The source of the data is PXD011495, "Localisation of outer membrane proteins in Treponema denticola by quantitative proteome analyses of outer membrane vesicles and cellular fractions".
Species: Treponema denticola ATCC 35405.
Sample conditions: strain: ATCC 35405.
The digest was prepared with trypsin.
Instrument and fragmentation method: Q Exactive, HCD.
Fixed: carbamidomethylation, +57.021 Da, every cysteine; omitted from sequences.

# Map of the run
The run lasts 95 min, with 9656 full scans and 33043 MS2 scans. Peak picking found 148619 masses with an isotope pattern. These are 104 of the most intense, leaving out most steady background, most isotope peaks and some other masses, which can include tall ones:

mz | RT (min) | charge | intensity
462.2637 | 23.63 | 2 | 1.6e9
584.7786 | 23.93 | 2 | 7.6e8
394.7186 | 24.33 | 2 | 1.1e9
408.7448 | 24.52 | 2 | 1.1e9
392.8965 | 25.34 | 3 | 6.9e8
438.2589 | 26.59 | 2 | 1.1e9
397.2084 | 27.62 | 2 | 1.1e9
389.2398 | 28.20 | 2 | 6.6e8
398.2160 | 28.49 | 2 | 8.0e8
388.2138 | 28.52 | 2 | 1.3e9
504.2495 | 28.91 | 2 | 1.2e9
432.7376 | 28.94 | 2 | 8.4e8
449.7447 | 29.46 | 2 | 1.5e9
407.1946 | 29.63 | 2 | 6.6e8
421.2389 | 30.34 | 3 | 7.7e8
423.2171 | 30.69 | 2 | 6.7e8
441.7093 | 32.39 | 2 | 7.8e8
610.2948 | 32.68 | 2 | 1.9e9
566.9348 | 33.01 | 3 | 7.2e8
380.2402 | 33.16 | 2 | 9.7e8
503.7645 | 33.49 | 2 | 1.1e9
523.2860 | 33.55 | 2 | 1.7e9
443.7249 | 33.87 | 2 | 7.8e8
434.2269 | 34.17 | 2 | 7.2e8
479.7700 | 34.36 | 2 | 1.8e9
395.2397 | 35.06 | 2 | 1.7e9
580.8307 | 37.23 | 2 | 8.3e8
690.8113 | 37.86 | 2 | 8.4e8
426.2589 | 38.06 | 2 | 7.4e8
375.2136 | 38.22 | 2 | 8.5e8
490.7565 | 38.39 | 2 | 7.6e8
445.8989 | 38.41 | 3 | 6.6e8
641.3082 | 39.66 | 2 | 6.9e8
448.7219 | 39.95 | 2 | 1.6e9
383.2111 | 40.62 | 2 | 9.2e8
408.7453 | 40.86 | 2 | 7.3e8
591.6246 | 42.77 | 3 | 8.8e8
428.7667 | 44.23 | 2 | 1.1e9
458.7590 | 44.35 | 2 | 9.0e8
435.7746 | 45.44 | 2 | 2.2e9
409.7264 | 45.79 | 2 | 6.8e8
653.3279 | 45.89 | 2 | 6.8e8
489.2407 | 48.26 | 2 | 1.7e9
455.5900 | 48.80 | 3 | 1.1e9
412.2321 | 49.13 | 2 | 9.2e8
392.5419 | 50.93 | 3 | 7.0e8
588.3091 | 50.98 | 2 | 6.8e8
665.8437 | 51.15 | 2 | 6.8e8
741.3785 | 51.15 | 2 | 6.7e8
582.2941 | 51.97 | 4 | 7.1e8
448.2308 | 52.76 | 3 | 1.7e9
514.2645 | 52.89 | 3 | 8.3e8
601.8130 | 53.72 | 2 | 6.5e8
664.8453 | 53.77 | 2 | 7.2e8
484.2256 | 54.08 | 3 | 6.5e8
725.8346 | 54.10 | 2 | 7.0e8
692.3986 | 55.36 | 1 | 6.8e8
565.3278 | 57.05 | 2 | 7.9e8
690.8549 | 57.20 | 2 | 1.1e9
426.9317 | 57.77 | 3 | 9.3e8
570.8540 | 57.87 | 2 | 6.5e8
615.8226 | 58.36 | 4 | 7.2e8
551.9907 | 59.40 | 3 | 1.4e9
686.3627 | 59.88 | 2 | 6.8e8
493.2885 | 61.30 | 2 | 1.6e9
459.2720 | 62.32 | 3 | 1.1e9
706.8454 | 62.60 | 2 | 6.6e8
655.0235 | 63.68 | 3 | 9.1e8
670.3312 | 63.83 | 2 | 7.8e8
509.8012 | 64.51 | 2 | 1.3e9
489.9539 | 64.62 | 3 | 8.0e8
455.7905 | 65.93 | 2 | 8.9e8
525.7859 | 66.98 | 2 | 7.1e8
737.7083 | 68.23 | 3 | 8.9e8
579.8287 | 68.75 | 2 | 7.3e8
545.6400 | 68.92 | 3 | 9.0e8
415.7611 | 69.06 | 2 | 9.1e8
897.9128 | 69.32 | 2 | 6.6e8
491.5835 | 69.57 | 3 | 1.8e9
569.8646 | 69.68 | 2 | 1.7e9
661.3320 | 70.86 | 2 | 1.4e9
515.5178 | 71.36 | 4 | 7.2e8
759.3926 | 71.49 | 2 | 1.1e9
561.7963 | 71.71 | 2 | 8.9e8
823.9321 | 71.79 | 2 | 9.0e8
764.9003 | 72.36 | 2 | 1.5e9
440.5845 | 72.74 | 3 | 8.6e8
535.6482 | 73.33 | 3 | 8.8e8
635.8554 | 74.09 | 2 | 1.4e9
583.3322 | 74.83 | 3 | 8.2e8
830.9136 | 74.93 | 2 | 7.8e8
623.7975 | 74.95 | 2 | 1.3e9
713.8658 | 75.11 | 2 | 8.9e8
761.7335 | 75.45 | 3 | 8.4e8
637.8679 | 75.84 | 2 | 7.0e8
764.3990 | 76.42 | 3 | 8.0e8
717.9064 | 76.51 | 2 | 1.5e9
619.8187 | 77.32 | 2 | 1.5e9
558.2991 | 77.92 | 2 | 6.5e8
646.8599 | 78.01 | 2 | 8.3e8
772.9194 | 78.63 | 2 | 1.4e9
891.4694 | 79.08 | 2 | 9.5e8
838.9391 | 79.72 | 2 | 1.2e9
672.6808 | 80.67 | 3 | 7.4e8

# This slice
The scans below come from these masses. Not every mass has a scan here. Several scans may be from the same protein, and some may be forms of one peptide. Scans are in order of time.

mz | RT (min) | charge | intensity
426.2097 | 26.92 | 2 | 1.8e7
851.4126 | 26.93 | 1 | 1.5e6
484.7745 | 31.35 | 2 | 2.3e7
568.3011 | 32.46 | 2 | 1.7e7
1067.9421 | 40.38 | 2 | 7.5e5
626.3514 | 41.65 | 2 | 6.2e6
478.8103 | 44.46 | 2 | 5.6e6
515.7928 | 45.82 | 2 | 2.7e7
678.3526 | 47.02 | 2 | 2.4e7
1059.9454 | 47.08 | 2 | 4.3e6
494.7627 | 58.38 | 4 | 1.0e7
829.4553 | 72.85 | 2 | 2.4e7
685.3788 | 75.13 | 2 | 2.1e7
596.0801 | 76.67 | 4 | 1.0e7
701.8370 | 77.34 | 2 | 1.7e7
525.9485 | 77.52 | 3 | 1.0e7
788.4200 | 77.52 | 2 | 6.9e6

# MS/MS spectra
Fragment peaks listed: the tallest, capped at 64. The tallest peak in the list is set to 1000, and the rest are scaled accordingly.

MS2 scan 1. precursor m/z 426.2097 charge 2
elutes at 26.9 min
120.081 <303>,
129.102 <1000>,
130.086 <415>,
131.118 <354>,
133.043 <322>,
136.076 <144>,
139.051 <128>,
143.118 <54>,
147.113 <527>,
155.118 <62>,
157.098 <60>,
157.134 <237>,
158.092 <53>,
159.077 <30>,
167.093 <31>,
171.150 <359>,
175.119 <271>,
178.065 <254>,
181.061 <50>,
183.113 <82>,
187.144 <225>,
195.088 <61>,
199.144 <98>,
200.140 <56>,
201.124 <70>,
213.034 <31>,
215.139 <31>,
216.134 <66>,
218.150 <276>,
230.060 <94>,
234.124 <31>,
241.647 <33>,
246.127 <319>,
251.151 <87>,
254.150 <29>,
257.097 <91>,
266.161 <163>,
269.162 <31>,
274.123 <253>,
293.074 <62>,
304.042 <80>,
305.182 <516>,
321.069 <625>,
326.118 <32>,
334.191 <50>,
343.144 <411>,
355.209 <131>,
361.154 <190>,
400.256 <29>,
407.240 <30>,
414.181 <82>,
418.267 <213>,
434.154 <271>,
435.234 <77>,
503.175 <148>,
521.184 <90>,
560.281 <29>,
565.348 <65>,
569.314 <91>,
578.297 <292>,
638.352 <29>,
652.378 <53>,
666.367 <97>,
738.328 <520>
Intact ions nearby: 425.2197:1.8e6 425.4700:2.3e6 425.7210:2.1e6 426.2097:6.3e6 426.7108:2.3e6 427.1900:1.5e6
Peptide call: ICCLSAK
Conf.: 99%
Peak assignments: y1-H2O = 129.102, y1-NH3 = 130.086, immonium C(cam) = 133.043, y1 = 147.113, y2-H2O = 200.140, y2-NH3 = 201.124, y2 = 218.150, a2 = 246.127, b2 = 274.123, y3 = 305.182, y6-NH3^2+ = 361.154, y4-H2O = 400.256, y4 = 418.267, b3 = 434.154, internal CCLS = 521.184, y5-H2O = 560.281, y5 = 578.297, y6 = 738.328

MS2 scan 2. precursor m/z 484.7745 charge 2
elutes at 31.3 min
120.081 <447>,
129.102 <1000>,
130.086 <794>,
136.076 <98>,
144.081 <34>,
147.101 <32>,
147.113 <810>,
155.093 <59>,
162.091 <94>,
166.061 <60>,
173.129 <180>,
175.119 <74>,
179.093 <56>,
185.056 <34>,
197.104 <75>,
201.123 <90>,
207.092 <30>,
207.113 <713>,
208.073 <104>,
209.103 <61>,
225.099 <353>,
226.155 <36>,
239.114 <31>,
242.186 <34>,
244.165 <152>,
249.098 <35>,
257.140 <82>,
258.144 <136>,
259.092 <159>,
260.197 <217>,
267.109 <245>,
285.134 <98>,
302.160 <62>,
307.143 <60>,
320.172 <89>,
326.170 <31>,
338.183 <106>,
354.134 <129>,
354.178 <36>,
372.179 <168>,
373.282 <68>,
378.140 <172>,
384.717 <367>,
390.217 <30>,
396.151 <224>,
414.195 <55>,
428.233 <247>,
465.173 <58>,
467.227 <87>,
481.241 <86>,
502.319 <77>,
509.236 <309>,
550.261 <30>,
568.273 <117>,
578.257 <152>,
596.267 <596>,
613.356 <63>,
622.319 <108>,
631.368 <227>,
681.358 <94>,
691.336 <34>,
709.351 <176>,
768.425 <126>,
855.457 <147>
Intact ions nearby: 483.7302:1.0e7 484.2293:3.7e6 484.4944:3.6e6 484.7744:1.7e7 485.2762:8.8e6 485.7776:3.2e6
Peptide call: ISHEELLK
Conf.: 99%
Peak assignments: y1-H2O = 129.102, y1-NH3 = 130.086, y1 = 147.113, a2 = 173.129, internal SH-CO = 197.104, b2 = 201.123, internal SH = 225.099, internal HE-CO = 239.114, y2-H2O = 242.186, internal HE-H2O = 249.098, internal EE = 259.092, y2 = 260.197, internal HE = 267.109, b3-H2O = 320.172, b3 = 338.183, internal EEL = 372.179, y3 = 373.282, internal HEE-H2O = 378.140, y6^2+ = 384.717, internal HEE = 396.151, y7^2+ = 428.233, b4 = 467.227, y4 = 502.319, internal HEEL = 509.236, a5 = 568.273, b5-H2O = 578.257, b5 = 596.267, y5-H2O = 613.356, y5 = 631.368, a6 = 681.358, b6-H2O = 691.336, b6 = 709.351, y6 = 768.425, y7 = 855.457

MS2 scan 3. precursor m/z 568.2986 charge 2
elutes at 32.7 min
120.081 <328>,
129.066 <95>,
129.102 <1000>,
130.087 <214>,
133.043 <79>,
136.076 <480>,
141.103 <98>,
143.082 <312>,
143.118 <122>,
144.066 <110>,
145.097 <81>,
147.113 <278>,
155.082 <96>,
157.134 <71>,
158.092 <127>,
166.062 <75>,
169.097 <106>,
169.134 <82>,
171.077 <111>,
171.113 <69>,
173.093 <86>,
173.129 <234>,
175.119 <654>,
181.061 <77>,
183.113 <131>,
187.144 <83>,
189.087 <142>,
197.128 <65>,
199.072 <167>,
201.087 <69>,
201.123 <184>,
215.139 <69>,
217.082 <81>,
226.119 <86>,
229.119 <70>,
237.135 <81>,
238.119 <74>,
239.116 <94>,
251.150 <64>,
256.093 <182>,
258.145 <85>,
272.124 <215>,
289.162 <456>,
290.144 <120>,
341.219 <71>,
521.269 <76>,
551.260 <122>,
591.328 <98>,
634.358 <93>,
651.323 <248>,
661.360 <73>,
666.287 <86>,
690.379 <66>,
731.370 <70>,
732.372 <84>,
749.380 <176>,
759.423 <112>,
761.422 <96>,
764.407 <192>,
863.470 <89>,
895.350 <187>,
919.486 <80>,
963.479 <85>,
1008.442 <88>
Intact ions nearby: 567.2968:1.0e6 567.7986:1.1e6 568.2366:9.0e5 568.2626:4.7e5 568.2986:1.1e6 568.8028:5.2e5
Peptide call: AAEVIYQQGR as its M+1 isotope
Conf.: 98%
Peak assignments: immonium Y = 136.076, b2 = 143.082, y1-NH3 = 158.092, y1 = 175.119, b3 = 272.124, y5 = 651.323, y6 = 764.407, y7 = 863.470

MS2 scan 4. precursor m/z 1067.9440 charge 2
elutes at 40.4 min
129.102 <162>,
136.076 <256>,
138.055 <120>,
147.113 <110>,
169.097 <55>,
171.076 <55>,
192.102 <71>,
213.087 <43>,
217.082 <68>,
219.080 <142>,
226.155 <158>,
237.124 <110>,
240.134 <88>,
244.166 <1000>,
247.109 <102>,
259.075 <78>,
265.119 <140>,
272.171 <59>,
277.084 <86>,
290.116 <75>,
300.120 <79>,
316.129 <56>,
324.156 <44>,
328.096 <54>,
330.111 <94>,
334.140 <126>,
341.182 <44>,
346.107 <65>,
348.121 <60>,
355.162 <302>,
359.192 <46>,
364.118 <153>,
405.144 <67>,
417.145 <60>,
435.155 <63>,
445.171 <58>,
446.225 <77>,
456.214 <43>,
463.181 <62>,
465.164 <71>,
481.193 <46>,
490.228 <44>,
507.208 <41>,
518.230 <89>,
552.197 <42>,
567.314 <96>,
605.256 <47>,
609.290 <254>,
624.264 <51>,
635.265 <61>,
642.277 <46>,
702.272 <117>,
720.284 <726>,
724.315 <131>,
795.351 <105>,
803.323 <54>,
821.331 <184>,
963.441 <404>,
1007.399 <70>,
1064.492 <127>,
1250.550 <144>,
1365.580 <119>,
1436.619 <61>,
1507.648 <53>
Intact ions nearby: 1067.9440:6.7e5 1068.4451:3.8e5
Peptide call: YTSEM(ox)AADGETPAADYSDPK
Conf.: 99%
Peak assignments: y1-H2O = 129.102, immonium Y = 136.076, y1 = 147.113, internal PA = 169.097, internal DP = 213.087, internal SE = 217.082, internal M(ox)A = 219.080, y2-H2O = 226.155, a2 = 237.124, internal PAA = 240.134, y2 = 244.166, b2-H2O = 247.109, internal EM(ox)-H2O = 259.075, b2 = 265.119, internal EM(ox) = 277.084, internal M(ox)AA = 290.116, internal SDP = 300.120, a3 = 324.156, internal EM(ox)A-H2O = 330.111, b3-H2O = 334.140, y3-H2O = 341.182, internal SEM(ox)-H2O = 346.107, internal EM(ox)A = 348.121, internal PAAD = 355.162, y3 = 359.192, internal SEM(ox) = 364.118, internal M(ox)AAD = 405.144, internal SEM(ox)A = 435.155, y4 = 446.225, b4-H2O = 463.181, internal TSEM(ox) = 465.164, b4 = 481.193, internal PAADYS = 605.256, y5 = 609.290, b6-CH4SO = 635.265, y6 = 724.315, y7 = 795.351, b8-CH4SO = 821.331, y9 = 963.441, b10-CH4SO = 1007.399, y10 = 1064.492, y12 = 1250.550, y13 = 1365.580, y14 = 1436.619, y15 = 1507.648

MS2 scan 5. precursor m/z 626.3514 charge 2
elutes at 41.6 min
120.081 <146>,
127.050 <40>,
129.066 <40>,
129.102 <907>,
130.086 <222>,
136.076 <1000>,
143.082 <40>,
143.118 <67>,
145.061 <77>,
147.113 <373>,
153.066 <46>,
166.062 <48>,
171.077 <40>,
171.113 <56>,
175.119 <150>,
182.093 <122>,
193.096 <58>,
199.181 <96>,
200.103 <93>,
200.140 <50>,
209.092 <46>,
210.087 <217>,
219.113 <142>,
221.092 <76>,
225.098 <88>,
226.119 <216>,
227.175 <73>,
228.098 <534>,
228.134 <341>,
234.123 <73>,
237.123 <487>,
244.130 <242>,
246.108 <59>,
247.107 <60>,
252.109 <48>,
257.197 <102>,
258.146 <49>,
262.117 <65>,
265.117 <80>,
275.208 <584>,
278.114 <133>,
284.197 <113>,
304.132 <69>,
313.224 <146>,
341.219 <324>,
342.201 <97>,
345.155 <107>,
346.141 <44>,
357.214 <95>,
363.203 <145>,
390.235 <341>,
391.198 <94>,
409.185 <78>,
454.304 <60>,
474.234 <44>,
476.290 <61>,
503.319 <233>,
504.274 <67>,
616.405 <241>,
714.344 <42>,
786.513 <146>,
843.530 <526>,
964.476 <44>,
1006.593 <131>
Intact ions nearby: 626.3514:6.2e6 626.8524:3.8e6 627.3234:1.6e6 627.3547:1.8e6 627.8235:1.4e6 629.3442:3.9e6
Peptide call: GSTYGGIIIDKK
Conf.: 99%
Peak assignments: b2-H2O = 127.050, y1-H2O = 129.102, y1-NH3 = 130.086, immonium Y = 136.076, internal GI-CO = 143.118, b2 = 145.061, y1 = 147.113, internal GI = 171.113, internal YG-CO = 193.096, internal II-CO = 199.181, internal YG = 221.092, internal II = 227.175, b3-H2O = 228.098, internal GGI = 228.134, internal TY-CO = 237.123, internal DK = 244.130, b3 = 246.108, internal TY-H2O = 247.107, y2-H2O = 257.197, internal TY = 265.117, y2 = 275.208, internal YGG = 278.114, internal GII = 284.197, internal GGII = 341.219, internal IID = 342.201, internal IDK = 357.214, y3 = 390.235, internal YGGI = 391.198, y4 = 503.319, y5 = 616.405, y7 = 786.513, y8 = 843.530, y9 = 1006.593

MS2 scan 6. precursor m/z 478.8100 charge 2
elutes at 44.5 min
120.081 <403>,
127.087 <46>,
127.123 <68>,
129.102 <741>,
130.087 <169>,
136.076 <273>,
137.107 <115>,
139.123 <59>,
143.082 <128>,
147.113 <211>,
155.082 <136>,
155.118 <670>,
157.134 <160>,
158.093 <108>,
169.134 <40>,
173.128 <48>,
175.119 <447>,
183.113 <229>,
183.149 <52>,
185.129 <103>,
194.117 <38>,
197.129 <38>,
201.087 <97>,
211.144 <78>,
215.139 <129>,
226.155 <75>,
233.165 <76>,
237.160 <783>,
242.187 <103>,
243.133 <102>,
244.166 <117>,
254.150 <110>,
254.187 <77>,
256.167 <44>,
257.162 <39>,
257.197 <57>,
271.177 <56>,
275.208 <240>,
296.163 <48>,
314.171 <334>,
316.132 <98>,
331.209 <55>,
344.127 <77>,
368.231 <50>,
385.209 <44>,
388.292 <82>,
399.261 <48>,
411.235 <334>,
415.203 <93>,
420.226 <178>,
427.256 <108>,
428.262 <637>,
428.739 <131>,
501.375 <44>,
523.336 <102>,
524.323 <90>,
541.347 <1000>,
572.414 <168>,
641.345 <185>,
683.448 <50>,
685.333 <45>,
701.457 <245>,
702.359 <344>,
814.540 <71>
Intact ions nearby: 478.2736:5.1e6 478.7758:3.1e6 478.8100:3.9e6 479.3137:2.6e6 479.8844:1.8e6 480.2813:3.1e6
Peptide call: AAIEALIKK
Conf.: 90%
Peak assignments: y1-H2O = 129.102, y1-NH3 = 130.087, b2 = 143.082, y1 = 147.113, b3 = 256.167, y2-H2O = 257.197, y2 = 275.208, b4 = 385.209, y3 = 388.292, y7-NH3^2+ = 399.261, y4 = 501.375, y5 = 572.414, y6-H2O = 683.448, y6 = 701.457, y7 = 814.540

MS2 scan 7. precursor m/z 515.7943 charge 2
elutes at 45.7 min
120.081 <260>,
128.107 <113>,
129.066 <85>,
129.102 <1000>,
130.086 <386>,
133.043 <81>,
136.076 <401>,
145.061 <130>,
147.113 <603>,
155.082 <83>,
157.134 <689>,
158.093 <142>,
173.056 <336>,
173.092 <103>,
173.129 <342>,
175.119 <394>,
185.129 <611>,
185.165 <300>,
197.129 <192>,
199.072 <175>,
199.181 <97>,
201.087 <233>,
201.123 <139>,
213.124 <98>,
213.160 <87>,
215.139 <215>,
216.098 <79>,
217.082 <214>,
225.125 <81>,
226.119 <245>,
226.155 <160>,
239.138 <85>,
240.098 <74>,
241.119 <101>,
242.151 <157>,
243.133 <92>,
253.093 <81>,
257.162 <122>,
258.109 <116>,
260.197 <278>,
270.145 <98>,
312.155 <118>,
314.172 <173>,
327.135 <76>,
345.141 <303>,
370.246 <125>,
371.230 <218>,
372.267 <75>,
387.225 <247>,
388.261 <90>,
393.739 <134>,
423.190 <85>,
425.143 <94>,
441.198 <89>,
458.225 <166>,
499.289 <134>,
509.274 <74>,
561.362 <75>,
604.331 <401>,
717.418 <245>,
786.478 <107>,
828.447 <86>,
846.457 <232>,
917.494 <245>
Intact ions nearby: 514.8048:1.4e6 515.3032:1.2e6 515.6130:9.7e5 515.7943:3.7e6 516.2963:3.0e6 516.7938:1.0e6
Peptide call: IAELSEQLK
Conf.: 99%
Peak assignments: y1-H2O = 129.102, y1-NH3 = 130.086, y1 = 147.113, a2 = 157.134, b2 = 185.129, y2 = 260.197, b3 = 314.172, internal SEQ = 345.141, y3-H2O = 370.246, y3-NH3 = 371.230, internal LSEQ = 458.225, y4-H2O = 499.289, y5 = 604.331, y6 = 717.418, y7-H2O = 828.447, y7 = 846.457, y8 = 917.494

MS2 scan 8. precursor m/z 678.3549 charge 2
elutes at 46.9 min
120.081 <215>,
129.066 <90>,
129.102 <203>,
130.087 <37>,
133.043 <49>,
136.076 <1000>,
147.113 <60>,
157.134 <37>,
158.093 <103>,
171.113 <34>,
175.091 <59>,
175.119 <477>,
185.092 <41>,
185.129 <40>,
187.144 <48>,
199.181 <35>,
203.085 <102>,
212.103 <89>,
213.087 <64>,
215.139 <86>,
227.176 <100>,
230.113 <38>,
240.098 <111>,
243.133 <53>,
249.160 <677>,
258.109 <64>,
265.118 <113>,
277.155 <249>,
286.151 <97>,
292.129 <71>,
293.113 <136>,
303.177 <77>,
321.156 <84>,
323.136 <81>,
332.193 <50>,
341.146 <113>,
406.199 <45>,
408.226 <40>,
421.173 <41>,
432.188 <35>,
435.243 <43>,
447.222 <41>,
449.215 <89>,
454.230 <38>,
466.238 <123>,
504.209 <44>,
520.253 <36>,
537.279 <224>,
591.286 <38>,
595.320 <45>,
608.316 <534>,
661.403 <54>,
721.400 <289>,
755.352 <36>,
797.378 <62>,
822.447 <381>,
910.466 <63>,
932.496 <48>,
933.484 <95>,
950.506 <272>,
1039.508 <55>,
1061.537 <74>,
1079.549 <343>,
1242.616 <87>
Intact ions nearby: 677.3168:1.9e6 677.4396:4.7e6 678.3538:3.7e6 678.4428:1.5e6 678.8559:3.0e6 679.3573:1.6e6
Peptide call: IYEQTIAAYQR
Conf.: 99%
Peak assignments: immonium Y = 136.076, internal IA-CO = 157.134, y1-NH3 = 158.093, y1 = 175.119, internal IA = 185.129, internal TI-CO = 187.144, internal QT-H2O = 212.103, internal TI = 215.139, internal QT = 230.113, internal EQ-H2O = 240.098, a2 = 249.160, internal EQ = 258.109, internal YE-CO = 265.118, b2 = 277.155, y2-NH3 = 286.151, internal YQ = 292.129, internal YE = 293.113, y2 = 303.177, b3 = 406.199, internal YEQ = 421.173, y3-NH3 = 449.215, y3 = 466.238, y4-NH3 = 520.253, y4 = 537.279, y5-NH3 = 591.286, y5 = 608.316, y6 = 721.400, y7 = 822.447, y8-H2O = 932.496, y8-NH3 = 933.484, y8 = 950.506, y9-H2O = 1061.537, y9 = 1079.549, y10 = 1242.616

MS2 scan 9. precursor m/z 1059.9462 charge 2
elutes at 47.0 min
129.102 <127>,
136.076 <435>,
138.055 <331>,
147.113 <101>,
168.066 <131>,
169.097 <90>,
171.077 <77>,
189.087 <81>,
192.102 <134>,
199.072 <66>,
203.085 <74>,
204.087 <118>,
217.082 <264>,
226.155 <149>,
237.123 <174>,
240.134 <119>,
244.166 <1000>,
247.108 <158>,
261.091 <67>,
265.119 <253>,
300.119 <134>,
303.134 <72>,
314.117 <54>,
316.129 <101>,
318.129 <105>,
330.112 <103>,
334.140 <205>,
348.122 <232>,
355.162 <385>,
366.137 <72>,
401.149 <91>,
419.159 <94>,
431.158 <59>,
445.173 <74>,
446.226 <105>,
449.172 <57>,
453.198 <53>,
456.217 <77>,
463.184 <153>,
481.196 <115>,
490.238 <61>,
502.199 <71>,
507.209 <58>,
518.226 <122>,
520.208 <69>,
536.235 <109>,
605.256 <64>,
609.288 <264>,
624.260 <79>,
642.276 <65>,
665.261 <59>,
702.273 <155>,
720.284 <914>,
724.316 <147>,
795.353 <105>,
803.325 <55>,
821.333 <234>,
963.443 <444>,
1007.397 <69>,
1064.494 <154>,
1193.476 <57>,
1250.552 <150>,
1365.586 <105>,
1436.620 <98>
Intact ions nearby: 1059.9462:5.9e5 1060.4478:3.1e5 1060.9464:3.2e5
Against scan 4, this peptide measures about 16.00 Da lighter. Shared peaks include scan 4's y5, y6, y7, y9, y10, y12, y13 and y14.
Peptide call: YTSEMAADGETPAADYSDPK
Conf.: 99%
Peak assignments: y1-H2O = 129.102, immonium Y = 136.076, y1 = 147.113, internal PA = 169.097, internal TS-H2O = 171.077, internal TS = 189.087, internal SE-H2O = 199.072, internal MA = 203.085, internal SE = 217.082, y2-H2O = 226.155, a2 = 237.123, internal PAA = 240.134, y2 = 244.166, b2-H2O = 247.108, internal EM = 261.091, b2 = 265.119, internal SDP = 300.119, internal TSE = 318.129, internal SEM-H2O = 330.112, b3-H2O = 334.140, internal SEM = 348.122, internal PAAD = 355.162, internal SEMA = 419.159, y4 = 446.226, internal TSEM = 449.172, a4 = 453.198, b4-H2O = 463.184, b4 = 481.196, internal PAADY = 518.226, internal PAADYS = 605.256, y5 = 609.288, b6-H2O = 665.261, y6 = 724.316, y7 = 795.353, y9 = 963.443, y10 = 1064.494, y12 = 1250.552, y13 = 1365.586, y14 = 1436.620

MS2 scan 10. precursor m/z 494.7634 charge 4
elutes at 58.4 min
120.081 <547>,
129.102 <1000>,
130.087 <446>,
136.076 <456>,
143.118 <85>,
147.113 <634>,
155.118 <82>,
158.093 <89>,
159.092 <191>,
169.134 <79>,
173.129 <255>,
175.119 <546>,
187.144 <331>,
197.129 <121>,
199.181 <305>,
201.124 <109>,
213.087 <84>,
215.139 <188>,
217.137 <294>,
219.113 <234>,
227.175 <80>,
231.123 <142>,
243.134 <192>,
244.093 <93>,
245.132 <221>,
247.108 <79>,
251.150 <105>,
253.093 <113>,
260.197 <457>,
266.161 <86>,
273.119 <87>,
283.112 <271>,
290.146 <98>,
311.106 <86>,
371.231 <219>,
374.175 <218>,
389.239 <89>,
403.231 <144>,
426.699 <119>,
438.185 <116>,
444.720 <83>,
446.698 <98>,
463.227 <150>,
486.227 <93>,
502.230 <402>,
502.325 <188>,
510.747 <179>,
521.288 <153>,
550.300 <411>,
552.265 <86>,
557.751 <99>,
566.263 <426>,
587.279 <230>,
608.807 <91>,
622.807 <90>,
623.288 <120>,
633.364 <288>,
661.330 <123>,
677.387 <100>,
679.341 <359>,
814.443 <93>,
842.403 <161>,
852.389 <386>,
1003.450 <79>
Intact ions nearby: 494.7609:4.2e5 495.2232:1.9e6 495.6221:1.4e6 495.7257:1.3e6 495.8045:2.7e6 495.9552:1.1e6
Peptide call: KHNEELHDQLVMLELK
Conf.: 99%
Peak assignments: y1-H2O = 129.102, y1-NH3 = 130.087, y1 = 147.113, y2 = 260.197, b2 = 266.161, y3-H2O = 371.231, internal MLE = 374.175, y3 = 389.239, b7^2+ = 444.720, b8^2+ = 502.230, y4 = 502.325, b9-NH3^2+ = 557.751, b9^2+ = 566.263, b10^2+ = 622.807, y5 = 633.364

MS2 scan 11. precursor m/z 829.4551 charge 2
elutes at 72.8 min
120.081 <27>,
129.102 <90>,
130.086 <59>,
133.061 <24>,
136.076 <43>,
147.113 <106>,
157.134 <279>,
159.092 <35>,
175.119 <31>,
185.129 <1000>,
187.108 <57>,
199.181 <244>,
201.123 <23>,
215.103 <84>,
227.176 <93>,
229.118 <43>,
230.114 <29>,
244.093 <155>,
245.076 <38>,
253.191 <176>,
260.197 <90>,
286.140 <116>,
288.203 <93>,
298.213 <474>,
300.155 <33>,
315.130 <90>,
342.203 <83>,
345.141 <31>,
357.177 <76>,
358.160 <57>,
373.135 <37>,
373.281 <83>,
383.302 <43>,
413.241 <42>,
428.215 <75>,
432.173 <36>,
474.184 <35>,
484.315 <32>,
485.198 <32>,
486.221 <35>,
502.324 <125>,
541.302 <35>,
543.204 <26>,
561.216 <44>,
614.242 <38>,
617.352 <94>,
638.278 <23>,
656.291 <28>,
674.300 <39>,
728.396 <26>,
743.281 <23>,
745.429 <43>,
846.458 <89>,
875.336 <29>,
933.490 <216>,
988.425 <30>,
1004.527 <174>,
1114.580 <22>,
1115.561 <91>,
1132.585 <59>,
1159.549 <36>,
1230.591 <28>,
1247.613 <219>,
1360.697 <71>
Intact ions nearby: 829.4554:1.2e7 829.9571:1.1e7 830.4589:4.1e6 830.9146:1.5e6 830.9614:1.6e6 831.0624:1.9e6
Peptide call: IALIDQASTQDELLK
Conf.: 99%
Peak assignments: y1-H2O = 129.102, y1-NH3 = 130.086, y1 = 147.113, a2 = 157.134, b2 = 185.129, internal LI-CO = 199.181, internal ID-CO = 201.123, internal LI = 227.176, internal ID = 229.118, internal TQ = 230.114, internal DQ = 244.093, internal DE = 245.076, y2 = 260.197, b3 = 298.213, internal DQA = 315.130, internal LID = 342.203, internal TQD = 345.141, internal IDQ = 357.177, internal DEL = 358.160, internal QDE = 373.135, y3 = 373.281, internal ALID = 413.241, internal IDQA = 428.215, internal STQD = 432.173, internal TQDE = 474.184, y4-H2O = 484.315, internal QDEL = 486.221, y4 = 502.324, y5 = 617.352, y7 = 846.458, y8 = 933.490, y9 = 1004.527, y10-H2O = 1114.580, y10-NH3 = 1115.561, y10 = 1132.585, y11-NH3 = 1230.591, y11 = 1247.613, y12 = 1360.697

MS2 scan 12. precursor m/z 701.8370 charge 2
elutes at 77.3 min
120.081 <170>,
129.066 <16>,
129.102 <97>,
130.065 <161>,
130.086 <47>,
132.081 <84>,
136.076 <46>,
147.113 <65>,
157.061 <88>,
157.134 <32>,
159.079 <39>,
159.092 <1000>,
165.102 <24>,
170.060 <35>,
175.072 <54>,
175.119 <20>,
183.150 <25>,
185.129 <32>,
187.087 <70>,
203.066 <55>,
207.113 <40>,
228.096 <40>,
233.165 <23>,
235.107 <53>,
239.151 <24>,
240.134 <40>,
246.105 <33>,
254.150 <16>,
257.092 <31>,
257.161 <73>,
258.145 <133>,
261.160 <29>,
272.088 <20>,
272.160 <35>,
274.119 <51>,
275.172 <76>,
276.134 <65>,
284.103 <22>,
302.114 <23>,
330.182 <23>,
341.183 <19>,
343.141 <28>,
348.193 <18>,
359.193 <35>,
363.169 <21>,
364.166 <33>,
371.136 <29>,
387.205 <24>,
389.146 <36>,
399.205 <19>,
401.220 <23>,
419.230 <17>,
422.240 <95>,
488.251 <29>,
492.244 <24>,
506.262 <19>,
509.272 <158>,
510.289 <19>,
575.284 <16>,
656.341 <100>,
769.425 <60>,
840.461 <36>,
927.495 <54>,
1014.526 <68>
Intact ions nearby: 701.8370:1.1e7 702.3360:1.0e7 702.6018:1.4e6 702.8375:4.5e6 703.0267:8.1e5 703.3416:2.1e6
Peptide call: SDWSSALFSFQK
Conf.: 99%
Peak assignments: immonium F = 120.081, y1-H2O = 129.102, y1-NH3 = 130.086, y1 = 147.113, internal AL-CO = 157.134, immonium W = 159.092, a2 = 175.072, internal AL = 185.129, b2 = 203.066, internal FS-CO = 207.113, internal LF-CO = 233.165, internal FS = 235.107, internal SAL-H2O = 254.150, y2-H2O = 257.161, y2-NH3 = 258.145, internal LF = 261.160, internal SAL = 272.160, internal WS = 274.119, y2 = 275.172, internal FQ = 276.134, internal DW = 302.114, internal LFS-H2O = 330.182, internal LFS = 348.193, internal SSAL = 359.193, internal SFQ = 363.169, b3-H2O = 371.136, b3 = 389.146, internal SALF = 419.230, y3 = 422.240, y4-NH3 = 492.244, y4 = 509.272, y5 = 656.341, y6 = 769.425, y7 = 840.461, y8 = 927.495, y9 = 1014.526

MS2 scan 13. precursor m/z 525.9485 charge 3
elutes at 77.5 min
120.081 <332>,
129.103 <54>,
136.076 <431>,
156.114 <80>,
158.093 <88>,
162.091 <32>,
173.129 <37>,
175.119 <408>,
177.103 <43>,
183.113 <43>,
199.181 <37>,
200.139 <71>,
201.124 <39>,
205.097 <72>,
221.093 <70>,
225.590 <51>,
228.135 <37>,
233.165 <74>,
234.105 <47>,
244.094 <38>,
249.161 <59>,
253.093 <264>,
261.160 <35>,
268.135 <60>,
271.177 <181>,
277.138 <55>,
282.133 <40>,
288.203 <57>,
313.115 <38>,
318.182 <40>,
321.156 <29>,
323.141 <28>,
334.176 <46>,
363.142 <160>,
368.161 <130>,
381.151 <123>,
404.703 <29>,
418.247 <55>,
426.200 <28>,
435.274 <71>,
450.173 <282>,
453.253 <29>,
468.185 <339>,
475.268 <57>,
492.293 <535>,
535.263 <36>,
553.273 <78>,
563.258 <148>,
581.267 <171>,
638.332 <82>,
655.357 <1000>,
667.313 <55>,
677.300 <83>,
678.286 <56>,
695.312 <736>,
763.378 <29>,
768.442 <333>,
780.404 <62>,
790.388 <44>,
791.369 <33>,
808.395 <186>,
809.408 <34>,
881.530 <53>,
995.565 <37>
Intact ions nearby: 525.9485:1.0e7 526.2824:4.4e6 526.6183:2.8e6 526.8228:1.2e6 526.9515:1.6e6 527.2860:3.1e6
Peptide call: HDQSINILYGFLR
Conf.: 99%
Peak assignments: immonium F = 120.081, immonium Y = 136.076, y1-NH3 = 158.093, internal SI-CO = 173.129, y1 = 175.119, internal GF-CO = 177.103, internal SI-H2O = 183.113, internal IN-CO = 200.139, internal SI = 201.124, internal GF = 205.097, internal YG = 221.093, b4-H2O^2+ = 225.590, internal IN = 228.135, internal FL-CO = 233.165, internal DQ = 244.094, b2 = 253.093, internal FL = 261.160, y2-NH3 = 271.177, b5-H2O^2+ = 282.133, y2 = 288.203, internal GFL = 318.182, internal LYG = 334.176, b3-H2O = 363.142, internal YGF = 368.161, b3 = 381.151, b7^2+ = 404.703, y3-NH3 = 418.247, y3 = 435.274, b4-H2O = 450.173, b4 = 468.185, y4-NH3 = 475.268, y4 = 492.293, a5 = 553.273, b5-H2O = 563.258, b5 = 581.267, y5-NH3 = 638.332, y5 = 655.357, a6 = 667.313, b6-H2O = 677.300, b6-NH3 = 678.286, b6 = 695.312, y6 = 768.442, a7 = 780.404, b7-H2O = 790.388, b7-NH3 = 791.369, b7 = 808.395, y7 = 881.530, y8 = 995.565

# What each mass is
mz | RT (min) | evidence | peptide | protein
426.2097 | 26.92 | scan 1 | ICCLSAK | Uncharacterized protein (Q73JH9)
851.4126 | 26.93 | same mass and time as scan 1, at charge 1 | ICCLSAK | Uncharacterized protein (Q73JH9)
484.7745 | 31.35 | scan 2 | ISHEELLK | Uncharacterized protein (Q73JH9)
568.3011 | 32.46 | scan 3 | AAEVIYQQGR as its M+1 isotope | Uncharacterized protein (Q73JH9)
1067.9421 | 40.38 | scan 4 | YTSEM(ox)AADGETPAADYSDPK | Uncharacterized protein (Q73JH9)
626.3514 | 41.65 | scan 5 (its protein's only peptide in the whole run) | GSTYGGIIIDKK | Uncharacterized protein (Q73MT2) (rests on one peptide)
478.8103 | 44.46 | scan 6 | AAIEALIKK | Uncharacterized protein (Q73JH9)
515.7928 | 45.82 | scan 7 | IAELSEQLK | Uncharacterized protein (Q73JH9)
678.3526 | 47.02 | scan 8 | IYEQTIAAYQR | Uncharacterized protein (Q73JH9)
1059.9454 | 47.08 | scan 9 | YTSEMAADGETPAADYSDPK | Uncharacterized protein (Q73JH9)
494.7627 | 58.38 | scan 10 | KHNEELHDQLVMLELK | Uncharacterized protein (Q73JH9)
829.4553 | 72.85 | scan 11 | IALIDQASTQDELLK | Uncharacterized protein (Q73JH9)
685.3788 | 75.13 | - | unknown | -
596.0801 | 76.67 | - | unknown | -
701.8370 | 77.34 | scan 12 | SDWSSALFSFQK | Uncharacterized protein (Q73JH9)
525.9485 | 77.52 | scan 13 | HDQSINILYGFLR | Uncharacterized protein (Q73JH9)
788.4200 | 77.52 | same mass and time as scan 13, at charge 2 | HDQSINILYGFLR | Uncharacterized protein (Q73JH9)

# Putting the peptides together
- Scans 1, 2, 3, 4, 6, 7, 8, 9, 10, 11, 12 and 13: 11 peptides of Uncharacterized protein (TDE_2596, Q73JH9). These scans cover residues 35-46, 92-121, 173-187, 191-198, 209-219, 230-238, 242-257, 272-291 and 295-303 of its 320 residues.